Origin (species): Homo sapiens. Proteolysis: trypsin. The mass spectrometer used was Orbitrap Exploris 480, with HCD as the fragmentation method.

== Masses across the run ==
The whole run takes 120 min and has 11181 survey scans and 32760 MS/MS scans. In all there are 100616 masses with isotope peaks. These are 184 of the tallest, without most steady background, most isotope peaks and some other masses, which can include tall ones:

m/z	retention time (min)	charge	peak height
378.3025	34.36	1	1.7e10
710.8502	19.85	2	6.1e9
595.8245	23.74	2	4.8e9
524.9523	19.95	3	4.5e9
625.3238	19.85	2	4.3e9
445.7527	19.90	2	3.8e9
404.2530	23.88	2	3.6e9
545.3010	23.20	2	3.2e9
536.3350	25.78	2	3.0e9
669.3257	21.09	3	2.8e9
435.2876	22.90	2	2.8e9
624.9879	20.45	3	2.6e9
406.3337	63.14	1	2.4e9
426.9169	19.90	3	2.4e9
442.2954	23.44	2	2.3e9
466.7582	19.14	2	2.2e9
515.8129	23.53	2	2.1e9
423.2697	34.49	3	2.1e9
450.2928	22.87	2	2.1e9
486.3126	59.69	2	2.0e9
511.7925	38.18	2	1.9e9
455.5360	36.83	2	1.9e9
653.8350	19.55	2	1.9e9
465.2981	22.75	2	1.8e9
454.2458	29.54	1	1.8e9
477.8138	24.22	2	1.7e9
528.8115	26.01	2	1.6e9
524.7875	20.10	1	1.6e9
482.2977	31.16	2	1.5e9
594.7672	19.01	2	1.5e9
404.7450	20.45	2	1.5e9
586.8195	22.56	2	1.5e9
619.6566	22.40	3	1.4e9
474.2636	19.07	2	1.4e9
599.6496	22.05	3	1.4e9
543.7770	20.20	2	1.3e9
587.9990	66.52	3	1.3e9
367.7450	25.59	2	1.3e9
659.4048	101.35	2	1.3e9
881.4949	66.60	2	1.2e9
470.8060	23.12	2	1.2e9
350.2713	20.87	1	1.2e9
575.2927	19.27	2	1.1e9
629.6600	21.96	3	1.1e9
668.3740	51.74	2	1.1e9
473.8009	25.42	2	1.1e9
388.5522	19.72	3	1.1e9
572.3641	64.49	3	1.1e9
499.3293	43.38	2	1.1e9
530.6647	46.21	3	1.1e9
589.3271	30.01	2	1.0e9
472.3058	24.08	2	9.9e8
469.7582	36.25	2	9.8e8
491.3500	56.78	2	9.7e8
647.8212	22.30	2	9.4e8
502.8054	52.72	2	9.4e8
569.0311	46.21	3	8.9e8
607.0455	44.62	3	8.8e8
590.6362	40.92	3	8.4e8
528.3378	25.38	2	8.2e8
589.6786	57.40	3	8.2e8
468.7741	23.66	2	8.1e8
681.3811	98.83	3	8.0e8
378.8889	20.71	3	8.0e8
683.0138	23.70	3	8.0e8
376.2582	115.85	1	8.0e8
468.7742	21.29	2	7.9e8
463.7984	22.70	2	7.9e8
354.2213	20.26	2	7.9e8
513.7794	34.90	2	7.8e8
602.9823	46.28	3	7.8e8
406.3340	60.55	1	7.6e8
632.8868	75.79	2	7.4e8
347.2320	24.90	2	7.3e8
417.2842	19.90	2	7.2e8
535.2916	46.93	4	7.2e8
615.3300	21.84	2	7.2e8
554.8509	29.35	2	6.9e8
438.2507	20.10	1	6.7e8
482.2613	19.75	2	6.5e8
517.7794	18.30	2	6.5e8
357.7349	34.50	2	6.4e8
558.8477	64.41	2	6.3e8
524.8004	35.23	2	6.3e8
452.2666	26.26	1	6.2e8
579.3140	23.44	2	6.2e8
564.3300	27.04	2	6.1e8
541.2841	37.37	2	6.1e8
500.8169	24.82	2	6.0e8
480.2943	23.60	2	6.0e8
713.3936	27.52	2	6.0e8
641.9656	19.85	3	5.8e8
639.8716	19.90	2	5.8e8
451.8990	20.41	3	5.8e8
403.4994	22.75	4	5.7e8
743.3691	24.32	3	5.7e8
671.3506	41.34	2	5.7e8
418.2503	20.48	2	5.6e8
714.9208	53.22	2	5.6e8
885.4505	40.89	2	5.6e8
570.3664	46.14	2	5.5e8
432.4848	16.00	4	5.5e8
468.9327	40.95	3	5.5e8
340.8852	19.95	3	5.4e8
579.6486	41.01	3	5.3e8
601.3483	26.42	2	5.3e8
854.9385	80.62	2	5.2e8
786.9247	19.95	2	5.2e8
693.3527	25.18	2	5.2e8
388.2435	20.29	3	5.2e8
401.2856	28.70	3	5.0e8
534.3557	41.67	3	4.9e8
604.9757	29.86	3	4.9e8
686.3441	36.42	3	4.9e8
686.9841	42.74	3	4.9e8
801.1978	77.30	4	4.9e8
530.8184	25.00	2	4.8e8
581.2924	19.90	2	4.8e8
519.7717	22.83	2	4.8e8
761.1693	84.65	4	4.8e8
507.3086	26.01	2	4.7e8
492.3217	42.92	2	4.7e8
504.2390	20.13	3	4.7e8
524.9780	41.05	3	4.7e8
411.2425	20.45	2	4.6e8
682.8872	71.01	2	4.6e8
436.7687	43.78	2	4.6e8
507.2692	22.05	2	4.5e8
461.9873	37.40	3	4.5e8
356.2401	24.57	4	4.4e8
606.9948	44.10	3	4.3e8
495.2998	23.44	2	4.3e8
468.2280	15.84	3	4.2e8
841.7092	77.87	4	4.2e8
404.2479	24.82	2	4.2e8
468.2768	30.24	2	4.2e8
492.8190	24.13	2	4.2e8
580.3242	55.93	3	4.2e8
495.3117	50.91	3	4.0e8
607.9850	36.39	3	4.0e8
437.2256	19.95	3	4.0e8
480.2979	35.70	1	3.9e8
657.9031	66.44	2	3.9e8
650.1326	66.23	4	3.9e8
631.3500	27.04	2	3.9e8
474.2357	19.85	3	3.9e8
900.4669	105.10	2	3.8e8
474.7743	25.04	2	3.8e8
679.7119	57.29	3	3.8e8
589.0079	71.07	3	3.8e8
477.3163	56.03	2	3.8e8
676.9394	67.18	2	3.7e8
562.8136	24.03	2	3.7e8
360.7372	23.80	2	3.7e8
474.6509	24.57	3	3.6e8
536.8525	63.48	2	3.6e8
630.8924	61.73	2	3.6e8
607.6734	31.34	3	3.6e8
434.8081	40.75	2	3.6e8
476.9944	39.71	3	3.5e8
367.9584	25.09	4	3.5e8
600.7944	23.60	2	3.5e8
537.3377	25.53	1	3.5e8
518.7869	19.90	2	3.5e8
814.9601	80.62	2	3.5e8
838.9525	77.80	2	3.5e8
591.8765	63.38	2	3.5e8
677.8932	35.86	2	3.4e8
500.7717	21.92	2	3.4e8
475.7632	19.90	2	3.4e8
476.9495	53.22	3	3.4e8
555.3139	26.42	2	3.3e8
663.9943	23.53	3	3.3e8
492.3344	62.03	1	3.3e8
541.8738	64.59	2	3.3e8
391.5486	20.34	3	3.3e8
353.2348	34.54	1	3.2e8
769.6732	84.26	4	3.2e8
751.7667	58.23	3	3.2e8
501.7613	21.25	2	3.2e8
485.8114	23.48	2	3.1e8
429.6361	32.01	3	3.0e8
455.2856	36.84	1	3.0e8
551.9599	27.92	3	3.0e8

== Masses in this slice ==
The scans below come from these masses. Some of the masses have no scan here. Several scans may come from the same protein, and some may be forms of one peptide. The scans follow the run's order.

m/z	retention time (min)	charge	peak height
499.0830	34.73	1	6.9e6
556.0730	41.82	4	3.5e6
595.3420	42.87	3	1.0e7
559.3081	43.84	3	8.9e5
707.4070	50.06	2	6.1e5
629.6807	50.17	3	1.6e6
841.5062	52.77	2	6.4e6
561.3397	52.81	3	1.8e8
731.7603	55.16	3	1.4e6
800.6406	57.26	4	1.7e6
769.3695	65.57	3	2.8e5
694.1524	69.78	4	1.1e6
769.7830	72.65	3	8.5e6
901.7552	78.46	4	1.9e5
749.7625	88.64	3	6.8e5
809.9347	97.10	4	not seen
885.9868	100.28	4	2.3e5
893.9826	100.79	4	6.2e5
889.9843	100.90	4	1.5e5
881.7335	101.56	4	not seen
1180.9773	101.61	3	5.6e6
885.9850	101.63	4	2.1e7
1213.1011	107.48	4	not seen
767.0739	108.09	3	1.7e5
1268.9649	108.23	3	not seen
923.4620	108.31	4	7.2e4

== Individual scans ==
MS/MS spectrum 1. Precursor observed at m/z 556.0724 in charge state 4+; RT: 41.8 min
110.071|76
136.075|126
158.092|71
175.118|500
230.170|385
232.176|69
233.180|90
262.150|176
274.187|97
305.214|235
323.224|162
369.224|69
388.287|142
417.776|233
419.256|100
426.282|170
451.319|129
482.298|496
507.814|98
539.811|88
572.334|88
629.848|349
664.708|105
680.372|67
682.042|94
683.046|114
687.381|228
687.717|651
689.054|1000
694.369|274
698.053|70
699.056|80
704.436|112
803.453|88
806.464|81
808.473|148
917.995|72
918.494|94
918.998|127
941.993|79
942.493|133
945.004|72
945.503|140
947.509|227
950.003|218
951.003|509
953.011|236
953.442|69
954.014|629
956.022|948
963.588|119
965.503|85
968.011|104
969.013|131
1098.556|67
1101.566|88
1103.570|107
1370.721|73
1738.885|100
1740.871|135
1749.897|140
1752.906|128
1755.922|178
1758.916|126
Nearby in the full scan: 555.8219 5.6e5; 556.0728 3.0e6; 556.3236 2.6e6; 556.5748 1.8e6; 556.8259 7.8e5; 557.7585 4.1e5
Suggested sequence: (tmtpro)-NK(tmtpro)YEDEINK(tmtpro)R
Reliability: 99%
Source protein: Keratin, type II cytoskeletal 1 (KRT1, P04264) (or a close relative), a common contaminant
Assignments: imm Y at 136.08 | y1-17 at 158.09 | y1 at 175.12 | cleaved tag at 305.21 | y4^2+ at 417.78 | b1 at 419.26 | b2^2+ at 426.28 | y5^2+ at 482.30 | b3^2+ at 507.81 | y6^2+ at 539.81 | b4^2+ at 572.33 | b5^2+ at 629.85 | b6^2+ at 694.37 | y3-17 at 704.44 | y5 at 963.59 | y8 at 1370.72

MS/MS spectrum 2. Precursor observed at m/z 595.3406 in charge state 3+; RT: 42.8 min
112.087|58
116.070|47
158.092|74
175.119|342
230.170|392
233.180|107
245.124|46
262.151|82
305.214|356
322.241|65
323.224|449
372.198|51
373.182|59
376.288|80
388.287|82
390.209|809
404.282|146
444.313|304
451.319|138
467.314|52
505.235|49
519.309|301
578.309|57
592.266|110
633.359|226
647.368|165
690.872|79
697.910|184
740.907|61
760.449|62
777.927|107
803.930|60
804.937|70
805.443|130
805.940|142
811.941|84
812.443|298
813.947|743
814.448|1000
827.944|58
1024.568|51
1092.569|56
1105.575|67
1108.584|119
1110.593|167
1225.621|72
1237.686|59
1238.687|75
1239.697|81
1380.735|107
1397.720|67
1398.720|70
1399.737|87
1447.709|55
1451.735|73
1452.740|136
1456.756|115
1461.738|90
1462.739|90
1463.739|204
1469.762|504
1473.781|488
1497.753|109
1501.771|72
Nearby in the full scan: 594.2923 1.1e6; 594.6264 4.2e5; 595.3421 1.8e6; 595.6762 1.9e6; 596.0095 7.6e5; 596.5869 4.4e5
Suggested sequence: (tmtpro)-VDQLK(tmtpro)SDQSR
Reliability: 99%
Source protein: Keratin, type II cytoskeletal 1 (KRT1, P04264) (or a close relative), a common contaminant
Assignments: imm R-17 at 112.09 | y1-17 at 158.09 | y1 at 175.12 | y2-17 at 245.12 | y2 at 262.15 | cleaved tag at 305.21 | y3-18 at 372.20 | y3-17 at 373.18 | a1 at 376.29 | y3 at 390.21 | b1 at 404.28 | y4 at 505.24 | b2 at 519.31 | y5 at 592.27 | y8^2+ at 633.36 | b3 at 647.37 | y9^2+ at 690.87 | b7^2+ at 697.91 | b4 at 760.45 | y6 at 1024.57 | y9 at 1380.74

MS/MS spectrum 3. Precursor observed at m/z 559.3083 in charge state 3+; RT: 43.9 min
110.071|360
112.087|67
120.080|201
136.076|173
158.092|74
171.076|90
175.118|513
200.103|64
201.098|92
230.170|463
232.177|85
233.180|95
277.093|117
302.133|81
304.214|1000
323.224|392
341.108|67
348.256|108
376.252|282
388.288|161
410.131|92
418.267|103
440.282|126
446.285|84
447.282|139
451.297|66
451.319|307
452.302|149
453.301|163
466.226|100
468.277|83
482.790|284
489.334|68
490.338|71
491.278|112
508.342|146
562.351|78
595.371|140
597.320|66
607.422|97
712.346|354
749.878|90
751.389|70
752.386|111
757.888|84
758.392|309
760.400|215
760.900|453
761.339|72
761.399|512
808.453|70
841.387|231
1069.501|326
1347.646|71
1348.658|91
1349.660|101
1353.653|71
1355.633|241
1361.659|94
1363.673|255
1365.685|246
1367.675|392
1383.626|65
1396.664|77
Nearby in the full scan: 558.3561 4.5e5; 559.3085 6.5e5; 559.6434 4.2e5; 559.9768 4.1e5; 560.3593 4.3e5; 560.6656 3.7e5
Suggested sequence: (tmtpro)-YEDEIN(deam)K(tmtpro)R
Reliability: 99%
Source protein: Keratin, type II cytoskeletal 1 (KRT1, P04264) (or a close relative), a common contaminant
Assignments: imm R-17 at 112.09 | imm Y at 136.08 | y1-17 at 158.09 | y1 at 175.12 | y2^2+ at 304.21 | y4^2+ at 418.27 | a1 at 440.28 | b1 at 468.28 | y5^2+ at 482.79 | b2 at 597.32 | y2 at 607.42 | b3 at 712.35 | b4 at 841.39 | b6 at 1069.50

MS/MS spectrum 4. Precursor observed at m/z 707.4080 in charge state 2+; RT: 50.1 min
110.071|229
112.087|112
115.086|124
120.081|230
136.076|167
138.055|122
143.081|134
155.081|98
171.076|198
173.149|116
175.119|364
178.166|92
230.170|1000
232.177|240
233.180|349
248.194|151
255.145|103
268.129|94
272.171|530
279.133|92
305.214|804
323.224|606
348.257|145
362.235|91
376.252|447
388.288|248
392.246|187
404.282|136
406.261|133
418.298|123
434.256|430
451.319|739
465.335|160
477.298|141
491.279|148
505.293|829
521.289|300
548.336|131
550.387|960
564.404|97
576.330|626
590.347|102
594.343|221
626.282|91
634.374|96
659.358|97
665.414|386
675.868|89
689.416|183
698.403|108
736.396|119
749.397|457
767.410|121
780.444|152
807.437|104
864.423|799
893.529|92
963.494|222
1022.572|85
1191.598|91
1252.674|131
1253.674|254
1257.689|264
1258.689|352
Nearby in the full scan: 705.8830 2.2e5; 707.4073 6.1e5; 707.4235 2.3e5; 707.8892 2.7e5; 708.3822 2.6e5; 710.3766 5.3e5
Suggested sequence: (tmtpro)-SEIDN(deam)VK(tmtpro)
Reliability: 99%
Source protein: Keratin, type II cytoskeletal 1 (KRT1, P04264) (or a close relative), a common contaminant
Assignments: cleaved tag at 305.21 | b1 at 392.25 | y1 at 451.32 | b2 at 521.29 | y2 at 550.39 | b3 at 634.37 | y3 at 665.41 | p-18^2+ at 698.40 | b4 at 749.40 | y4 at 780.44 | b5 at 864.42 | y5 at 893.53 | b6 at 963.49 | y6 at 1022.57

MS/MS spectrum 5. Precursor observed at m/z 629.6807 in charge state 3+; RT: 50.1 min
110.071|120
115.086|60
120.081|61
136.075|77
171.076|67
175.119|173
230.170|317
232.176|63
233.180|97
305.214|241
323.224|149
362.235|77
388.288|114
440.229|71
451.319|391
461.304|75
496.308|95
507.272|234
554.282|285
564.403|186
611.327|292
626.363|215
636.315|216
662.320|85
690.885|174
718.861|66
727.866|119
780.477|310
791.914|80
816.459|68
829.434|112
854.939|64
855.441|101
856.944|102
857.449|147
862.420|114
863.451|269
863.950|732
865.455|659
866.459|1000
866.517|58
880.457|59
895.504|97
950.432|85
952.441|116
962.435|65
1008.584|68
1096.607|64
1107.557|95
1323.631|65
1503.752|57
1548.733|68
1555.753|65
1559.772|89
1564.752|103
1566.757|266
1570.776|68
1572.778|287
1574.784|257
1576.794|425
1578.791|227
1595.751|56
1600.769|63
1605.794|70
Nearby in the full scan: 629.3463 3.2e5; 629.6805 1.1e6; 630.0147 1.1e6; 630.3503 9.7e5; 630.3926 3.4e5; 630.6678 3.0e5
Suggested sequence: (tmtpro)-SDQ(deam)SRLDSELK(tmtpro)
Reliability: 99%
Source protein: Keratin, type II cytoskeletal 1 (KRT1, P04264) (or a close relative), a common contaminant
Assignments: cleaved tag at 305.21 | b5^2+ at 440.23 | y1 at 451.32 | b2 at 507.27 | b7^2+ at 554.28 | y2 at 564.40 | y8^2+ at 626.36 | b3 at 636.32 | b9^2+ at 662.32 | y9^2+ at 690.89 | b10^2+ at 718.86 | y4 at 780.48 | b5-17 at 862.42 | y5 at 895.50 | y6 at 1008.58 | b7 at 1107.56 | b9 at 1323.63

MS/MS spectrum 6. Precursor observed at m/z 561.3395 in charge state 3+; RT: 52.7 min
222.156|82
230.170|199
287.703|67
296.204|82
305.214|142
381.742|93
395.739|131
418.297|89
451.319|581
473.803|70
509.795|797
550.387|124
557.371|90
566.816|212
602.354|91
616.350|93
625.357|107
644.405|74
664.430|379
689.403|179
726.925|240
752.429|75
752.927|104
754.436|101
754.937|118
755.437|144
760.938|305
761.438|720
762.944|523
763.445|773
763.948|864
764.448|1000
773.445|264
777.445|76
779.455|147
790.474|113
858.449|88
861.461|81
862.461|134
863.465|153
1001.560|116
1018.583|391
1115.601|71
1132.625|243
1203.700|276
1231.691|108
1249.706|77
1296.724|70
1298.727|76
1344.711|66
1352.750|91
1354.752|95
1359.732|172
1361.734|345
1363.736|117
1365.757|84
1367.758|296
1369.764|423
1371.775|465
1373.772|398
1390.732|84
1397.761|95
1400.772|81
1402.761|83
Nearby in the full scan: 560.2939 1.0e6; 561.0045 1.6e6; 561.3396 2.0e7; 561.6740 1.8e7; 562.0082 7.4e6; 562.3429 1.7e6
Relative to scan 4, this peptide measures about 268.20 Da heavier. Recurring here: scan 4's y1 and y2. Moved by the same mass: that scan's b5 to 1132.63 (b7 here), b6 to 1231.69 (b8 here).
Suggested sequence: (tmtpro)-LRSEIDNVK(tmtpro)
Reliability: 99%
Source protein: Keratin, type II cytoskeletal 1 (KRT1, P04264) (or a close relative), a common contaminant
Assignments: b2^2+ at 287.70 | cleaved tag at 305.21 | b4^2+ at 395.74 | b1 at 418.30 | y1 at 451.32 | b6^2+ at 509.80 | y2 at 550.39 | b2-17 at 557.37 | b7^2+ at 566.82 | b8^2+ at 616.35 | b3-17 at 644.41 | y3 at 664.43 | b4-17 at 773.45 | y4 at 779.46 | b4 at 790.47 | b6-17 at 1001.56 | b6 at 1018.58 | b7-17 at 1115.60 | b7 at 1132.63 | a8 at 1203.70 | b8 at 1231.69

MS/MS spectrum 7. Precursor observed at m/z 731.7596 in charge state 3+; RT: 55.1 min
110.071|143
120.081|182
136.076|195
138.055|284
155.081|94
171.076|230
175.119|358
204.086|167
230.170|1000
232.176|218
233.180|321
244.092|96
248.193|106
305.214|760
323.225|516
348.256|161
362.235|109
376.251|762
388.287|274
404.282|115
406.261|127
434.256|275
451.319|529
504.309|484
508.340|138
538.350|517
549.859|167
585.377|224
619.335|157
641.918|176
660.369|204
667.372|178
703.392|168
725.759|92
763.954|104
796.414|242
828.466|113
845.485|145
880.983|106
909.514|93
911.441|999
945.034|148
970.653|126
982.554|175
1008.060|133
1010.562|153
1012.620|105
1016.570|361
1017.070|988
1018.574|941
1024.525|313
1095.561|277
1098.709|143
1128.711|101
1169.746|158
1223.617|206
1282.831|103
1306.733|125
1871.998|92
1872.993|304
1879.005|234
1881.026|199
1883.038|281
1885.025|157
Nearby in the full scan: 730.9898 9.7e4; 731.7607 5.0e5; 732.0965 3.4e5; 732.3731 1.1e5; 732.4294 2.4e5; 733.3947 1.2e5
Suggested sequence: (tmtpro)-AQYEDIAQK(tmtpro)SK(tmtpro)
Reliability: 99%
Source protein: Keratin, type II cytoskeletal 1 (KRT1, P04264) (or a close relative), a common contaminant
Assignments: imm Y at 136.08 | cleaved tag at 305.21 | a1 at 348.26 | b1 at 376.25 | y1 at 451.32 | b2 at 504.31 | y2 at 538.35 | y4^2+ at 549.86 | y5^2+ at 585.38 | y6^2+ at 641.92 | b3 at 667.37 | p-18^3+ at 725.76 | y8^2+ at 763.95 | b4 at 796.41 | b9^2+ at 828.47 | y9^2+ at 845.49 | y10^2+ at 909.51 | b5 at 911.44 | y3 at 970.65 | b6 at 1024.53 | b7 at 1095.56 | y4 at 1098.71 | y5 at 1169.75 | b8 at 1223.62 | y6 at 1282.83

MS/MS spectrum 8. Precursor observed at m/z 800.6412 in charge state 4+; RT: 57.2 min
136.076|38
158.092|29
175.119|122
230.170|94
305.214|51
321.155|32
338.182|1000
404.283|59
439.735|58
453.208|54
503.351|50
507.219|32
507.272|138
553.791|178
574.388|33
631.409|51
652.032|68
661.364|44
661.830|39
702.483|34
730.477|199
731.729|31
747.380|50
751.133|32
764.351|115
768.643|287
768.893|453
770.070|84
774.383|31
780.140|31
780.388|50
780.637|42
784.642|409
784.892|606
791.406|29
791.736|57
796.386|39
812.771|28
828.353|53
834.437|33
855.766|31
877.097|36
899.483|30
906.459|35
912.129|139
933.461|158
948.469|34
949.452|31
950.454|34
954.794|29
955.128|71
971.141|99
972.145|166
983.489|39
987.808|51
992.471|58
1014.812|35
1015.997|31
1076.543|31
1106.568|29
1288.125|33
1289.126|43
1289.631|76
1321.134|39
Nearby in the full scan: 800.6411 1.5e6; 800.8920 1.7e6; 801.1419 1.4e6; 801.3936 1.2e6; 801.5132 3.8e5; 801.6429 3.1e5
Suggested sequence: (tmtpro)-SDQSRLDSELK(tmtpro)NM(ox)QDM(ox)VEDYR
Reliability: 90%
Source protein: Keratin, type II cytoskeletal 1 (KRT1, P04264) (or a close relative), a common contaminant
Assignments: imm Y at 136.08 | y1-17 at 158.09 | y1 at 175.12 | cleaved tag at 305.21 | y2-17 at 321.16 | y2 at 338.18 | b5^2+ at 439.74 | y3 at 453.21 | b2 at 507.27 | b7^2+ at 553.79 | b12^3+ at 661.36 | b9^2+ at 661.83 | y6-64 at 764.35 | p-64^4+ at 784.64 | p-64^4+ isotope at 784.89 | b15^3+ at 791.41 | b15^3+ isotope at 791.74 | p-17^4+ at 796.39 | y6 at 828.35 | b19^3+ at 954.79 | b19^3+ isotope at 955.13 | b7 at 1106.57

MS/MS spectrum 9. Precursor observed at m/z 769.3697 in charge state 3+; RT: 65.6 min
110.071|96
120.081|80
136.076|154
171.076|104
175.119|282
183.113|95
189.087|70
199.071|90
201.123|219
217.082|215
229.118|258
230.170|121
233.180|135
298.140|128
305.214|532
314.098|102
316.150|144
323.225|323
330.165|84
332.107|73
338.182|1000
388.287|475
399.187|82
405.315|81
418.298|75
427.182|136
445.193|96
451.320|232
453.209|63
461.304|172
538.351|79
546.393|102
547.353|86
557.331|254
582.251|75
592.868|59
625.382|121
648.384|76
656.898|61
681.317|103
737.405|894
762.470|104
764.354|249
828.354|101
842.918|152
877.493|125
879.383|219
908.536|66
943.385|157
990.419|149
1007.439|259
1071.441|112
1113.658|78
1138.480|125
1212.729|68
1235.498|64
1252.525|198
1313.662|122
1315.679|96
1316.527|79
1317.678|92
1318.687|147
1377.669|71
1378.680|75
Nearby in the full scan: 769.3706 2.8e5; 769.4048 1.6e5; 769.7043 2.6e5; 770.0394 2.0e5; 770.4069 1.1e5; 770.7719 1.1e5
Compared with scan 8, this peptide measures about 893.45 Da lighter. Recurring here: that scan's y1, y2, y3 and y6.
Suggested sequence: LDSELK(tmtpro)NMQDM(ox)VEDYR
Reliability: 99%
Source protein: Keratin, type II cytoskeletal 1 (KRT1, P04264) (or a close relative), a common contaminant
Assignments: imm Y at 136.08 | y1 at 175.12 | a2 at 201.12 | b2 at 229.12 | b3-18 at 298.14 | cleaved tag at 305.21 | int DSE-18 at 314.10 | b3 at 316.15 | int SEL at 330.17 | int DSE at 332.11 | y2 at 338.18 | b4-18 at 427.18 | b4 at 445.19 | y3 at 453.21 | y4 at 582.25 | y5 at 681.32 | int SELK(tmtpro) at 762.47 | y6-64 at 764.35 | y6 at 828.35 | y7-64 at 879.38 | y7 at 943.39 | y8-64 at 1007.44 | y8 at 1071.44 | y9-64 at 1138.48 | y10-64 at 1252.53 | y10 at 1316.53

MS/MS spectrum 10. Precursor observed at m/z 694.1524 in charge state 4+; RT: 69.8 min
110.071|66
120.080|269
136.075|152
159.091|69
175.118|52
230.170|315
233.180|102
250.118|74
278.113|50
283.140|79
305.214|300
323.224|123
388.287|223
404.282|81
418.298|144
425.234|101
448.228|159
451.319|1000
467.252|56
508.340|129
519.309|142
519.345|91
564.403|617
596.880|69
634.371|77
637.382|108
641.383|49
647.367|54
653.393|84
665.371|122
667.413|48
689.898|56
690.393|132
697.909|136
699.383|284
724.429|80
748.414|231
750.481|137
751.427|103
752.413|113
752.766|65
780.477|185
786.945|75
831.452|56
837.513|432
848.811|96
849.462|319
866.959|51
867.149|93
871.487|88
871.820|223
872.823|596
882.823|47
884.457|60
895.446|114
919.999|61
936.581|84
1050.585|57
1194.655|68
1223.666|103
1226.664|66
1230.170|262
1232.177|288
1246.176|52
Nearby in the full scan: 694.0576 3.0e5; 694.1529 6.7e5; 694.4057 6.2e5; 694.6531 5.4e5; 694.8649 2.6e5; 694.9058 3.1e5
Compared with scan 2, this peptide measures about 989.58 Da heavier. The peaks in common include scan 2's b1, b2, b3 and b7^2+.
Suggested sequence: (tmtpro)-VDQLK(tmtpro)SDQSRLDSELK(tmtpro)
Reliability: 99%
Source protein: Keratin, type II cytoskeletal 1 (KRT1, P04264) (or a close relative), a common contaminant
Assignments: cleaved tag at 305.21 | b1 at 404.28 | y1 at 451.32 | b2 at 519.31 | y2 at 564.40 | b5^2+ at 596.88 | b3 at 647.37 | b12^3+ at 665.37 | p-17^4+ at 689.90 | y9^2+ at 690.39 | b7^2+ at 697.91 | y4 at 780.48

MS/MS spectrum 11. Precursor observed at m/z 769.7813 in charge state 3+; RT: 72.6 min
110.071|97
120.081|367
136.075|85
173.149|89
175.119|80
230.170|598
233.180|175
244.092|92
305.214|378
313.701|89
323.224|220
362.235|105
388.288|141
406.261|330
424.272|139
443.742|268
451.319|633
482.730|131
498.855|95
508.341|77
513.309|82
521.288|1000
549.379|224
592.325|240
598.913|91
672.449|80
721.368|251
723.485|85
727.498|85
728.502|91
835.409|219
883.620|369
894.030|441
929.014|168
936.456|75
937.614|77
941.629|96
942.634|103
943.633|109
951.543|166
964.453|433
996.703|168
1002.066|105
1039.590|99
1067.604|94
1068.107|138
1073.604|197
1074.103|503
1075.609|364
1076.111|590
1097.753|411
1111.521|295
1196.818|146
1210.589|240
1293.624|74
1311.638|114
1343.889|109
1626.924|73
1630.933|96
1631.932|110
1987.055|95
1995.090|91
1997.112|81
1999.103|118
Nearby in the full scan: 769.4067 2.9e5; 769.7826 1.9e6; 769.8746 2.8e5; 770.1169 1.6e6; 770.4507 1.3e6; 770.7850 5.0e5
Suggested sequence: (tmtpro)-TN(deam)AENEFVTIK(tmtpro)K(tmtpro)
Reliability: 99%
Source protein: Keratin, type II cytoskeletal 1 (KRT1, P04264) (or a close relative), a common contaminant
Assignments: imm F at 120.08 | int EN at 244.09 | cleaved tag at 305.21 | b1 at 406.26 | y1 at 451.32 | y3^2+ at 498.86 | b2 at 521.29 | y4^2+ at 549.38 | b3 at 592.33 | y5^2+ at 598.91 | y6^2+ at 672.45 | b4 at 721.37 | b5 at 835.41 | y2 at 883.62 | y10^2+ at 894.03 | b11^2+ at 929.01 | a6 at 936.46 | y11^2+ at 951.54 | b6 at 964.45 | y3 at 996.70 | y4 at 1097.75 | b7 at 1111.52 | y5 at 1196.82 | b8 at 1210.59 | b9-18 at 1293.62 | b9 at 1311.64 | y6 at 1343.89

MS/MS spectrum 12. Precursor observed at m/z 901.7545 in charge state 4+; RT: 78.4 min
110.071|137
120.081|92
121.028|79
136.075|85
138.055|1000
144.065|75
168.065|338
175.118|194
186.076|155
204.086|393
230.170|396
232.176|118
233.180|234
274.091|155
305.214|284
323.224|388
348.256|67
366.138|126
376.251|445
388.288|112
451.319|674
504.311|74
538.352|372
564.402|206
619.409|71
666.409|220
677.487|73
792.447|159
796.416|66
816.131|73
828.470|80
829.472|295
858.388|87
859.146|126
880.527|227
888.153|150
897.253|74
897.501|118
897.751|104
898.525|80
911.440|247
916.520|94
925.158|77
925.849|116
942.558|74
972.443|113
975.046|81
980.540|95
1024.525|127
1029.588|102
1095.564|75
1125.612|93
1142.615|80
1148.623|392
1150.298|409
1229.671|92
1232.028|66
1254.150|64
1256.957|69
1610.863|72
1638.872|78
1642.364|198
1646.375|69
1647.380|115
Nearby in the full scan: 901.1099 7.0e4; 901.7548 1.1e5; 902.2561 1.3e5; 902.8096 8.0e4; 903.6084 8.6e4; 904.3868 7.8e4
Relative to scan 7, the neutral mass is about 1410.73 Da heavier. Recurring here: scan 7's b2, b4, b5, b6, b7, b9^2+, y1 and y2.
Suggested sequence: (tmtpro)-AQYEDIAQK(tmtpro)SK(tmtpro)AEAESLYQSK(tmtpro)
Reliability: 99%
Source protein: Keratin, type II cytoskeletal 1 (KRT1, P04264) (or a close relative), a common contaminant
Assignments: imm Y at 136.08 | cleaved tag at 305.21 | a1 at 348.26 | b1 at 376.25 | y1 at 451.32 | b2 at 504.31 | y2 at 538.35 | y3 at 666.41 | b13^3+ at 792.45 | b4 at 796.42 | b14^3+ at 816.13 | b9^2+ at 828.47 | y4 at 829.47 | b15^3+ at 859.15 | b16^3+ at 888.15 | p-18^4+ at 897.25 | p-17^4+ at 897.50 | p-17^4+ isotope at 897.75 | y16^3+ at 898.53 | b5 at 911.44 | b17^3+ at 925.85 | y5 at 942.56 | y12^2+ at 975.05 | b6 at 1024.53 | y6 at 1029.59 | b7 at 1095.56 | y8 at 1229.67

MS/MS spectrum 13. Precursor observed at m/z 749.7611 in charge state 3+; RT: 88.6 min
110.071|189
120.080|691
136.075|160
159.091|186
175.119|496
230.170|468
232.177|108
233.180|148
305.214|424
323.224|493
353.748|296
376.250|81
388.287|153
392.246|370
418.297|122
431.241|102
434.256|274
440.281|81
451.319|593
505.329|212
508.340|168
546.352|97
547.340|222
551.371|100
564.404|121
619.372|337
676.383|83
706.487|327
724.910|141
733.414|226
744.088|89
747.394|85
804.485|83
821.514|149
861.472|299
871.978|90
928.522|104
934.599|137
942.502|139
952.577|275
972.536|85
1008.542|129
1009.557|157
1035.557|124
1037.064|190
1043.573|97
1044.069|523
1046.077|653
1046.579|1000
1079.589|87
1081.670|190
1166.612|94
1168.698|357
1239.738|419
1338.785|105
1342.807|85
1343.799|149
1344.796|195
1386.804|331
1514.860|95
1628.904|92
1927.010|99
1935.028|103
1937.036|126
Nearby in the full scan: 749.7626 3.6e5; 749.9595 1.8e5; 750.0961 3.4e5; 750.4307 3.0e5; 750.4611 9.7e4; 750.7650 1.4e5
Suggested sequence: (tmtpro)-SLNNQFASFIDK(tmtpro)VR
Reliability: 99%
Source protein: Keratin, type II cytoskeletal 1 (KRT1, P04264) (or a close relative), a common contaminant
Assignments: imm F at 120.08 | y1 at 175.12 | cleaved tag at 305.21 | y3^2+ at 353.75 | b1 at 392.25 | b2 at 505.33 | b3 at 619.37 | y3 at 706.49 | b4 at 733.41 | p-17^3+ at 744.09 | y4-17 at 804.49 | y4 at 821.51 | b5 at 861.47 | y12^2+ at 871.98 | y13^2+ at 928.52 | y5 at 934.60 | b6 at 1008.54 | y6 at 1081.67 | b8 at 1166.61 | y7 at 1168.70 | y8 at 1239.74 | y9 at 1386.80 | y10 at 1514.86 | y11 at 1628.90

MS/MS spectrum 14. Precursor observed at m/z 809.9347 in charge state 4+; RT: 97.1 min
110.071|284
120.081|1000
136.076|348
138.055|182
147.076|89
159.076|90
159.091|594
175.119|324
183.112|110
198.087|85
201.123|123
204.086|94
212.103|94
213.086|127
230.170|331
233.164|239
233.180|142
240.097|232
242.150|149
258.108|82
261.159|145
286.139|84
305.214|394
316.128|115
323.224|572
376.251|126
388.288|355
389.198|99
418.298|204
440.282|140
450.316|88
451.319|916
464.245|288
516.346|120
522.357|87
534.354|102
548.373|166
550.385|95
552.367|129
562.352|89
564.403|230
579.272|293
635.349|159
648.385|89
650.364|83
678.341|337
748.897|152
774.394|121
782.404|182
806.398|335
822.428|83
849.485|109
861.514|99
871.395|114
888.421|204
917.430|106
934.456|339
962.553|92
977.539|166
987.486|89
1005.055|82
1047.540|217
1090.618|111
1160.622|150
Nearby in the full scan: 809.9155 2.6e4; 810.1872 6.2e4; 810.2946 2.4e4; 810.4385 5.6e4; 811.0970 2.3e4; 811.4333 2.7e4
Suggested sequence: FLEQQNQVLQTK(tmtpro)WELLQQVDTSTR
Reliability: 99%
Source protein: Keratin, type II cytoskeletal 1 (KRT1, P04264) (or a close relative), a common contaminant
Assignments: imm F at 120.08 | imm W at 159.09 | y1 at 175.12 | a2 at 233.16 | b2 at 261.16 | cleaved tag at 305.21 | y4 at 464.25 | y5 at 579.27 | y6 at 678.34 | y7 at 806.40 | int K(tmtpro)WEL at 861.51 | b7-17 at 871.40 | b7 at 888.42 | y8-17 at 917.43 | y8 at 934.46 | b8 at 987.49 | y14^2+ at 1005.06 | y9 at 1047.54 | y10 at 1160.62

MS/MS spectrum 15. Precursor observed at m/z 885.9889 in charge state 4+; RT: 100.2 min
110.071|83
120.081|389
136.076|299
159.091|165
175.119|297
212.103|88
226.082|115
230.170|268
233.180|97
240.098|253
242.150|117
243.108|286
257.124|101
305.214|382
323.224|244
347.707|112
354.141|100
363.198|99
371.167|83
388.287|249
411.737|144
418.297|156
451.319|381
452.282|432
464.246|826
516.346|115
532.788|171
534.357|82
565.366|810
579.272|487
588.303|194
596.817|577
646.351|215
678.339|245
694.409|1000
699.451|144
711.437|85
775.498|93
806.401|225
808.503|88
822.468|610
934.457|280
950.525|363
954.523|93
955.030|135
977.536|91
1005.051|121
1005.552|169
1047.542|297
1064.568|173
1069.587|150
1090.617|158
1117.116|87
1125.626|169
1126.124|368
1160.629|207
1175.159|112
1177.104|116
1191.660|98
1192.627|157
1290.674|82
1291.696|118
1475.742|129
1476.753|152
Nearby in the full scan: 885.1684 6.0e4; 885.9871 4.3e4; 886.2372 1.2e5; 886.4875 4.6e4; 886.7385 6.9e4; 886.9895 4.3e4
Compared with scan 14, this peptide measures about 304.22 Da heavier. Recurring here: scan 14's y4, y5, y6, y7, y8, y9, y10 and y14^2+. Shifted by that mass: scan 14's b2 to 565.37, b7 to 1192.63, b8 to 1291.70.
Suggested sequence: (tmtpro)-FLEQQNQVLQTK(tmtpro)WELLQQVDTSTR
Reliability: 99%
Source protein: Keratin, type II cytoskeletal 1 (KRT1, P04264) (or a close relative), a common contaminant
Assignments: imm F at 120.08 | imm W at 159.09 | y1 at 175.12 | int LQ at 242.15 | int QN at 243.11 | int QQ at 257.12 | cleaved tag at 305.21 | y3 at 363.20 | int QQN at 371.17 | b1 at 452.28 | y4 at 464.25 | int TK(tmtpro)-18 at 516.35 | int TK(tmtpro) at 534.36 | b2 at 565.37 | y5 at 579.27 | y6 at 678.34 | b3 at 694.41 | int LQTK(tmtpro) at 775.50 | y7 at 806.40 | b4 at 822.47 | y8 at 934.46 | b5 at 950.53 | y13^2+ at 954.52 | y13^2+ isotope at 955.03 | y14^2+ at 1005.05 | y14^2+ isotope at 1005.55 | y9 at 1047.54 | b6 at 1064.57 | y16-17^2+ at 1117.12 | y16^2+ at 1125.63 | y16^2+ isotope at 1126.12 | y10 at 1160.63 | y17^2+ at 1175.16 | b7 at 1192.63 | b8 at 1291.70 | y12 at 1475.74 | y12 isotope at 1476.75

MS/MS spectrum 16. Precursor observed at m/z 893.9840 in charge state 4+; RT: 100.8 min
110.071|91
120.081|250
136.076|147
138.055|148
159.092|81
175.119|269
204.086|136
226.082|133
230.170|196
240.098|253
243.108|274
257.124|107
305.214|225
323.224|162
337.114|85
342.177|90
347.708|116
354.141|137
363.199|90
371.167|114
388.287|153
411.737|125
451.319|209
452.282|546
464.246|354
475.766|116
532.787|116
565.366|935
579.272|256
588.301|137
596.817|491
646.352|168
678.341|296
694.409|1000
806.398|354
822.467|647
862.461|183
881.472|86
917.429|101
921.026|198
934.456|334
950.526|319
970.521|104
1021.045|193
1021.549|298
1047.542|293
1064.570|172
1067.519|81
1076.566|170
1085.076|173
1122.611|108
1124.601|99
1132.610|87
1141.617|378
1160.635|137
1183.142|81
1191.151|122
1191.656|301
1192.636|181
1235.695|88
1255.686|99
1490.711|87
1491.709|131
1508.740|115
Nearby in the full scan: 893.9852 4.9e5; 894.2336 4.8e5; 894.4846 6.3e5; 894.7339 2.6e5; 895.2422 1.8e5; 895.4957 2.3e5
Against scan 15, the neutral mass is about 31.98 Da heavier. The peaks in common include scan 15's y3, y4, y5, y6, y7, y8, y9 and y10. Moved by the same mass, divided by the ion's charge: scan 15's y13^2+ to 970.52, y14^2+ to 1021.05, y16^2+ to 1141.62, y17^2+ to 1191.15.
Suggested sequence: (tmtpro)-FLEQQNQVLQTK(tmtpro)W(diox)ELLQQVDTSTR
Reliability: 90%
Source protein: Keratin, type II cytoskeletal 1 (KRT1, P04264) (or a close relative), a common contaminant
Assignments: imm F at 120.08 | imm W at 159.09 | y1 at 175.12 | int QN at 243.11 | int QQ at 257.12 | cleaved tag at 305.21 | int NQV at 342.18 | y3 at 363.20 | int QQN at 371.17 | b1 at 452.28 | y4 at 464.25 | b2 at 565.37 | y5 at 579.27 | y6 at 678.34 | b3 at 694.41 | y7 at 806.40 | b4 at 822.47 | int TK(tmtpro)W(diox)E at 881.47 | y8-17 at 917.43 | y8 at 934.46 | b5 at 950.53 | y13^2+ at 970.52 | y14^2+ at 1021.05 | y14^2+ isotope at 1021.55 | y9 at 1047.54 | b6 at 1064.57 | y15-17^2+ at 1076.57 | y15^2+ at 1085.08 | y16-18^2+ at 1132.61 | y16^2+ at 1141.62 | y10 at 1160.64 | y17^2+ at 1191.15 | y17^2+ isotope at 1191.66 | b7 at 1192.64 | y12-17 at 1490.71 | y12-17 isotope at 1491.71

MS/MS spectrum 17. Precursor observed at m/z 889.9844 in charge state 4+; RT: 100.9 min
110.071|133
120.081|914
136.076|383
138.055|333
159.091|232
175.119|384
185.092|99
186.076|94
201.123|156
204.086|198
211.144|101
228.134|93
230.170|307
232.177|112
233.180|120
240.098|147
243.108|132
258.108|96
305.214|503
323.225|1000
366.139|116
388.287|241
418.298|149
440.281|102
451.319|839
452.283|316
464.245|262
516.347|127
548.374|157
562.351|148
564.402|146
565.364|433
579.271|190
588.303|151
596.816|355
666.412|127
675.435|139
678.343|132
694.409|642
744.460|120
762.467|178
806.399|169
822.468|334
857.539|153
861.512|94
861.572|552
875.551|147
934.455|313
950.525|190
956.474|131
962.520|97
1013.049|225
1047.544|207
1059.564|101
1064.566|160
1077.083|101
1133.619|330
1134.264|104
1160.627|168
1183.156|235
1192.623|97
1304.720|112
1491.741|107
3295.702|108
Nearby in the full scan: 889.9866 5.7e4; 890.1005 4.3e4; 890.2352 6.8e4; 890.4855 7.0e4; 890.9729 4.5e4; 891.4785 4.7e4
Compared with scan 15, the neutral mass is about 15.98 Da heavier. Shared peaks include scan 15's y1, y4, y5, y6, y7, y8, y9 and y10. Moved by the same mass, divided by the ion's charge: scan 15's y12 to 1491.74, y13^2+ to 962.52, y14^2+ to 1013.05, y16^2+ to 1133.62, y17^2+ to 1183.16.
Suggested sequence: (tmtpro)-FLEQQNQVLQTK(tmtpro)W(ox)ELLQQVDTSTR
Reliability: 75%
Next best: other (25%)
Source protein: Keratin, type II cytoskeletal 1 (KRT1, P04264) (or a close relative), a common contaminant, if the peptide is right
Assignments: imm F at 120.08 | imm W at 159.09 | y1 at 175.12 | int QV at 228.13 | int EQ-18 at 240.10 | int QN at 243.11 | int EQ at 258.11 | cleaved tag at 305.21 | b1 at 452.28 | y4 at 464.25 | b2 at 565.36 | y5 at 579.27 | a3 at 666.41 | y6 at 678.34 | b3 at 694.41 | y7 at 806.40 | b4 at 822.47 | y8 at 934.46 | b5 at 950.53 | y13^2+ at 962.52 | y14^2+ at 1013.05 | y9 at 1047.54 | b6 at 1064.57 | y15^2+ at 1077.08 | y16^2+ at 1133.62 | y10 at 1160.63 | y17^2+ at 1183.16 | b7 at 1192.62 | y12 at 1491.74

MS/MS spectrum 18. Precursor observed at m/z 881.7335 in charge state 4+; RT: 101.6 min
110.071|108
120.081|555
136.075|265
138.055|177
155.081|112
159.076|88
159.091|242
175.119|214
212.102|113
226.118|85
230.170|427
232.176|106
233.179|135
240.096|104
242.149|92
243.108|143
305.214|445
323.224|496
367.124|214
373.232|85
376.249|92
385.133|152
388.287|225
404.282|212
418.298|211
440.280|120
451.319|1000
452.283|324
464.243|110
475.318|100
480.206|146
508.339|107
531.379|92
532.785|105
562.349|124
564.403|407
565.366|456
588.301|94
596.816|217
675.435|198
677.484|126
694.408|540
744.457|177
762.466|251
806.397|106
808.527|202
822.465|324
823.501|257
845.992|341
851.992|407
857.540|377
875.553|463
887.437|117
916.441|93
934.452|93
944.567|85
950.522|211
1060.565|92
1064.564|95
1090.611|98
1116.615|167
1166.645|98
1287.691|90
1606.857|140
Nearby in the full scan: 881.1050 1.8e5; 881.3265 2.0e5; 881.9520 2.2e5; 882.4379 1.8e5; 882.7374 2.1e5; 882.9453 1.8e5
Suggested sequence: (tmtpro)-FLEQQNQVLQ(-nh3)TK(tmtpro)WELLQQVDTSTR
Reliability: 35%
Next best: other (65%)
Source protein: Keratin, type II cytoskeletal 1 (KRT1, P04264) (or a close relative), a common contaminant, if the peptide is right
Assignments: imm F at 120.08 | imm W at 159.09 | y1 at 175.12 | cleaved tag at 305.21 | b1 at 452.28 | y4 at 464.24 | b2 at 565.37 | b3 at 694.41 | y7 at 806.40 | b4 at 822.47 | y8-18 at 916.44 | y8 at 934.45 | b5 at 950.52 | y15^2+ at 1060.57 | b6 at 1064.56 | y17^2+ at 1166.65 | y19^2+ at 1287.69

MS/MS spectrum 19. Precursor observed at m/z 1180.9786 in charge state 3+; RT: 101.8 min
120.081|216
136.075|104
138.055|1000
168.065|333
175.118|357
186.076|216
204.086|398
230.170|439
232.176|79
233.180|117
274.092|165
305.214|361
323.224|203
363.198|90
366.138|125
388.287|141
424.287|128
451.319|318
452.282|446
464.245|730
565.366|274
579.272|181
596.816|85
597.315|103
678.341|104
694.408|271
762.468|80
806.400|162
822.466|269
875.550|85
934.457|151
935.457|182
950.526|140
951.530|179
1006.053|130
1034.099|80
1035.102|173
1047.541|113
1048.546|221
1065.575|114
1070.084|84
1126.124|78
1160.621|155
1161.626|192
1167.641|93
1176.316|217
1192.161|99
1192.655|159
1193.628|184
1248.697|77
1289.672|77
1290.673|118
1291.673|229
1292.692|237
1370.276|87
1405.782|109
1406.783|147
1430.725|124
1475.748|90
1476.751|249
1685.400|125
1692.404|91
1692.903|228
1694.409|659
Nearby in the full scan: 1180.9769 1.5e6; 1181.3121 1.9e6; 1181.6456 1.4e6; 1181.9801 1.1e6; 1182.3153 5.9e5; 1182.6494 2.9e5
Same neutral mass as scan 15, at another charge, but 2 min later. Shared peaks include scan 15's y4, y5, y6, y7, y8, y9, y10 and y12.
Suggested sequence: (tmtpro)-FLEQQNQVLQTK(tmtpro)WELLQQVDTSTR
Reliability: 99%
Source protein: Keratin, type II cytoskeletal 1 (KRT1, P04264) (or a close relative), a common contaminant
Assignments: imm F at 120.08 | y1 at 175.12 | cleaved tag at 305.21 | y3 at 363.20 | a1 at 424.29 | b1 at 452.28 | y4 at 464.25 | b2 at 565.37 | y5 at 579.27 | y6 at 678.34 | b3 at 694.41 | y7 at 806.40 | b4 at 822.47 | y8 at 934.46 | b5 at 950.53 | y9 at 1047.54 | y10 at 1160.62 | y10 isotope at 1161.63 | y11 at 1289.67 | y11 isotope at 1290.67 | y12 at 1475.75

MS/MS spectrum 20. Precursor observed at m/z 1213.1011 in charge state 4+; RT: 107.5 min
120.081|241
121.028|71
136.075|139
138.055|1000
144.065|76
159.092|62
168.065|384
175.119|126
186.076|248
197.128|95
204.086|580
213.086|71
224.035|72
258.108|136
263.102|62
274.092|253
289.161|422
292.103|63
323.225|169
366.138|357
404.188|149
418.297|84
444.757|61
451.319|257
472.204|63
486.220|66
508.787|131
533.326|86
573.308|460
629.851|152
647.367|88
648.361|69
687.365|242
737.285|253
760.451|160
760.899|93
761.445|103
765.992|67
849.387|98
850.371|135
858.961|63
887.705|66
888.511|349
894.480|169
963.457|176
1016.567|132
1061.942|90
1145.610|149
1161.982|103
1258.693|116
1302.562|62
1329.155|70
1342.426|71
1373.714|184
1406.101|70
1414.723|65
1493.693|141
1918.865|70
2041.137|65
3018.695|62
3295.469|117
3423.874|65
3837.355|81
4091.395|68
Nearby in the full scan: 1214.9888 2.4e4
Suggested sequence: (tmtpro)-LDNLQQEIDFLTALYQAELSQM(ox)QTQISETNVILSMDN(deam)NR as its M+1 isotope
Reliability: 90%
Source protein: Keratin, type II cytoskeletal 1 (KRT1, P04264) (or a close relative), a common contaminant
Assignments: imm F at 120.08 | imm Y at 136.08 | y1 at 175.12 | y2 at 289.16 | y3 at 404.19 | b1 at 418.30 | int QEID at 486.22 | b2 at 533.33 | b3 at 647.37 | y6 at 737.29 | b4 at 760.45 | y7 at 850.37 | b5 at 888.51 | y8 at 963.46 | b6 at 1016.57 | b7 at 1145.61 | b8 at 1258.69 | b9 at 1373.71 | y13 at 1493.69

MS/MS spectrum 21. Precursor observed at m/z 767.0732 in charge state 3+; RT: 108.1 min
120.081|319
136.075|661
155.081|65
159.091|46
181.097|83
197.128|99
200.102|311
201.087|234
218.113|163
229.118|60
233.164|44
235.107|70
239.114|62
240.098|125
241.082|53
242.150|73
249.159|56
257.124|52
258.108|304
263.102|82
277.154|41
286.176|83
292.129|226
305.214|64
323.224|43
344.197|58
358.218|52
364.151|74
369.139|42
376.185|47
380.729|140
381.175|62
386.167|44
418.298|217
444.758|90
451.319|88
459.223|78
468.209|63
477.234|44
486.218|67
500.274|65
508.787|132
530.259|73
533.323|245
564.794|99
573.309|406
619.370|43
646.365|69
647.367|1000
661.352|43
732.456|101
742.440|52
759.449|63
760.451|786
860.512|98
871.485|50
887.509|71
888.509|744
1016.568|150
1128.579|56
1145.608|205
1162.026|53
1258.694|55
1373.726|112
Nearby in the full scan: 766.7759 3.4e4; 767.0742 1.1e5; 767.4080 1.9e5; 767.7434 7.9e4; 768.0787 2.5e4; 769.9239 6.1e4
Suggested sequence: (tmtpro)-LDNLQQEIDFLTALYQA
Reliability: 99%
Source protein: Keratin, type II cytoskeletal 1 (KRT1, P04264) (or a close relative), a common contaminant
Assignments: imm F at 120.08 | imm Y at 136.08 | y2-18 at 200.10 | y2-17 at 201.09 | y2 at 218.11 | int ID at 229.12 | int DF-28 at 235.11 | int QE-18 at 240.10 | int LQ at 242.15 | int LY-28 at 249.16 | int QQ at 257.12 | int QE at 258.11 | int DF at 263.10 | int LY at 277.15 | int LTA at 286.18 | int YQ at 292.13 | cleaved tag at 305.21 | y3-17 at 364.15 | int IDF at 376.19 | y3 at 381.18 | int QQE at 386.17 | b1 at 418.30 | y4-17 at 477.23 | int QEID at 486.22 | b2 at 533.32 | a3 at 619.37 | b3 at 647.37 | a4 at 732.46 | b4-18 at 742.44 | b4 at 760.45 | a5 at 860.51 | b5-17 at 871.49 | b5 at 888.51 | b6 at 1016.57 | b7-17 at 1128.58 | b7 at 1145.61 | b8 at 1258.69 | b9 at 1373.73

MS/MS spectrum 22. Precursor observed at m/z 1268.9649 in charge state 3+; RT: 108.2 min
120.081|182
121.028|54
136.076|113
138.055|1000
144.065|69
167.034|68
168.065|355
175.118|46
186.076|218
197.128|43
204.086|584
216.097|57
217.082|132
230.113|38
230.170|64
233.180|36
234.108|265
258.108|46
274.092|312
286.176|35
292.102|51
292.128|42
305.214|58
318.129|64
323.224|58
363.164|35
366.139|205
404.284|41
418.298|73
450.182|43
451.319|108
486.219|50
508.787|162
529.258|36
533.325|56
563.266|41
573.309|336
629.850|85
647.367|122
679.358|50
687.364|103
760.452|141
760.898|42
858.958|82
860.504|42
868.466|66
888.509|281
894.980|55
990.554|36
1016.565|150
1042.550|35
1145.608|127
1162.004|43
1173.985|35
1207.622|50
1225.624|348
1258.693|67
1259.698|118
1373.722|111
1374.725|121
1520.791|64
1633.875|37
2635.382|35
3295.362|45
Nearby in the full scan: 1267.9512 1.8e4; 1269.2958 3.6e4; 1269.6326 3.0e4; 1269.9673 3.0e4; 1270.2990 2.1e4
Relative to scan 21, this peptide measures about 1505.68 Da heavier. The peaks in common include that scan's b2, b3, b4, b5, b6, b7, b8 and b9.
Suggested sequence: (tmtpro)-LDNLQQEIDFLTALYQAELSQM(ox)QTQISETN
Reliability: 90%
Source protein: Keratin, type II cytoskeletal 1 (KRT1, P04264) (or a close relative), a common contaminant
Assignments: imm F at 120.08 | imm Y at 136.08 | y2-18 at 216.10 | y2-17 at 217.08 | y2 at 234.11 | int LTA at 286.18 | cleaved tag at 305.21 | int SET at 318.13 | int YQA at 363.16 | b1 at 418.30 | y4 at 450.18 | int QEID at 486.22 | b2 at 533.33 | y5 at 563.27 | b3 at 647.37 | b4 at 760.45 | b5 at 888.51 | b6 at 1016.57 | b7 at 1145.61 | b8 at 1258.69 | b9 at 1373.72 | b9 isotope at 1374.73 | b10 at 1520.79 | b11 at 1633.88

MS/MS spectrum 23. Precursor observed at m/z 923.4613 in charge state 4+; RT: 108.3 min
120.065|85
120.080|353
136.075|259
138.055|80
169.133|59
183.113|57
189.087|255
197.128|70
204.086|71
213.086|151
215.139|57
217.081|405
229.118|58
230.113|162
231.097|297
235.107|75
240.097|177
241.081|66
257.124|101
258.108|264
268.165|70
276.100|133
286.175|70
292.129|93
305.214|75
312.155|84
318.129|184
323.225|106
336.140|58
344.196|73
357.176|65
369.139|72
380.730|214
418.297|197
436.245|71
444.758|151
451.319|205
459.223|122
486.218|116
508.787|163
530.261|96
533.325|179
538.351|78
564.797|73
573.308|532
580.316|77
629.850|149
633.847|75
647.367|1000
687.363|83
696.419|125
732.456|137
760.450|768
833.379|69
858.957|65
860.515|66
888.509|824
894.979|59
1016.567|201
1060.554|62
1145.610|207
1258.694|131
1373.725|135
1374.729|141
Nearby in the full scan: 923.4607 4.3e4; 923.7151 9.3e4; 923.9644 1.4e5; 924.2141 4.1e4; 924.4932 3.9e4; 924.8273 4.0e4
Compared with scan 22, the neutral mass is about 114.06 Da lighter. Shared peaks include that scan's b2, b3, b4, b5, b6, b7, b8 and b9.
Suggested sequence: (tmtpro)-LDNLQQEIDFLTALYQAELSQM(ox)QTQISET
Reliability: 90%
Source protein: Keratin, type II cytoskeletal 1 (KRT1, P04264) (or a close relative), a common contaminant
Assignments: y1 at 120.07 | imm F at 120.08 | imm Y at 136.08 | int SE-28 at 189.09 | int LT-18 at 197.13 | int LT at 215.14 | int SE at 217.08 | int ID at 229.12 | int QT at 230.11 | y2-18 at 231.10 | int QE-18 at 240.10 | int QQ at 257.12 | int QE at 258.11 | int LTA-18 at 268.17 | int QM(ox) at 276.10 | int LTA at 286.18 | int YQ at 292.13 | cleaved tag at 305.21 | y3-18 at 318.13 | y3 at 336.14 | b1 at 418.30 | int QEID at 486.22 | b2 at 533.33 | b3 at 647.37 | a4 at 732.46 | b4 at 760.45 | a5 at 860.52 | b5 at 888.51 | b6 at 1016.57 | b7 at 1145.61 | b8 at 1258.69 | b9 at 1373.73 | b9 isotope at 1374.73

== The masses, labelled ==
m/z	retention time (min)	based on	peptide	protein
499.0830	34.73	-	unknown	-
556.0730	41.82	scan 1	(tmtpro)-NK(tmtpro)YEDEINK(tmtpro)R	KRT1 (or a close relative), a contaminant
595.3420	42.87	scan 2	(tmtpro)-VDQLK(tmtpro)SDQSR	KRT1 (or a close relative), a contaminant
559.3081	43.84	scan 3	(tmtpro)-YEDEIN(deam)K(tmtpro)R	KRT1 (or a close relative), a contaminant
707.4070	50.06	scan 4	(tmtpro)-SEIDN(deam)VK(tmtpro)	KRT1 (or a close relative), a contaminant
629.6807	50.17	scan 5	(tmtpro)-SDQ(deam)SRLDSELK(tmtpro)	KRT1 (or a close relative), a contaminant
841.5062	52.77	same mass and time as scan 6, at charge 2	(tmtpro)-LRSEIDNVK(tmtpro)	KRT1 (or a close relative), a contaminant
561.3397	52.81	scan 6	(tmtpro)-LRSEIDNVK(tmtpro)	KRT1 (or a close relative), a contaminant
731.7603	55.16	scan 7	(tmtpro)-AQYEDIAQK(tmtpro)SK(tmtpro)	KRT1 (or a close relative), a contaminant
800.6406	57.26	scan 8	(tmtpro)-SDQSRLDSELK(tmtpro)NM(ox)QDM(ox)VEDYR	KRT1 (or a close relative), a contaminant
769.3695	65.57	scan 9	LDSELK(tmtpro)NMQDM(ox)VEDYR	KRT1 (or a close relative), a contaminant
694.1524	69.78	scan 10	(tmtpro)-VDQLK(tmtpro)SDQSRLDSELK(tmtpro)	KRT1 (or a close relative), a contaminant
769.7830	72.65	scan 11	(tmtpro)-TN(deam)AENEFVTIK(tmtpro)K(tmtpro)	KRT1 (or a close relative), a contaminant
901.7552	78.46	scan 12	(tmtpro)-AQYEDIAQK(tmtpro)SK(tmtpro)AEAESLYQSK(tmtpro)	KRT1 (or a close relative), a contaminant
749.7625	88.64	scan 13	(tmtpro)-SLNNQFASFIDK(tmtpro)VR	KRT1 (or a close relative), a contaminant
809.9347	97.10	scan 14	FLEQQNQVLQTK(tmtpro)WELLQQVDTSTR	KRT1 (or a close relative), a contaminant
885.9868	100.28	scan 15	(tmtpro)-FLEQQNQVLQTK(tmtpro)WELLQQVDTSTR	KRT1 (or a close relative), a contaminant
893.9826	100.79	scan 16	(tmtpro)-FLEQQNQVLQTK(tmtpro)W(diox)ELLQQVDTSTR	KRT1 (or a close relative), a contaminant
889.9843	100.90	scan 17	(tmtpro)-FLEQQNQVLQTK(tmtpro)W(ox)ELLQQVDTSTR (uncertain)	KRT1 (or a close relative), a contaminant, if the peptide is right
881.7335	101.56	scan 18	(tmtpro)-FLEQQNQVLQ(-nh3)TK(tmtpro)WELLQQVDTSTR (only a guess)	KRT1 (or a close relative), a contaminant, if the peptide is right
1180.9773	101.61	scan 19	(tmtpro)-FLEQQNQVLQTK(tmtpro)WELLQQVDTSTR	KRT1 (or a close relative), a contaminant
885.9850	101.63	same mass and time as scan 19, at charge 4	(tmtpro)-FLEQQNQVLQTK(tmtpro)WELLQQVDTSTR	KRT1 (or a close relative), a contaminant
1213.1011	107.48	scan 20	(tmtpro)-LDNLQQEIDFLTALYQAELSQM(ox)QTQISETNVILSMDN(deam)NR as its M+1 isotope	KRT1 (or a close relative), a contaminant
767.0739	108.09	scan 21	(tmtpro)-LDNLQQEIDFLTALYQA	KRT1 (or a close relative), a contaminant
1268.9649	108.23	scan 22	(tmtpro)-LDNLQQEIDFLTALYQAELSQM(ox)QTQISETN	KRT1 (or a close relative), a contaminant
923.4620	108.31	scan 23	(tmtpro)-LDNLQQEIDFLTALYQAELSQM(ox)QTQISET	KRT1 (or a close relative), a contaminant

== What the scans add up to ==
- Scans 1, 2, 3, 4, 5, 6, 7, 8, 9, 10, 11, 12, 13, 14, 15, 16, 19, 20, 21, 22 and 23: 18 peptides of Keratin, type II cytoskeletal 1 (KRT1, P04264), a common contaminant. These scans cover residues 186-223, 242-289, 305-343, 356-376 and 408-416 of its 644 residues. 2 of the peptides could also come from a close relative. Scans 17 and 18 may belong here too.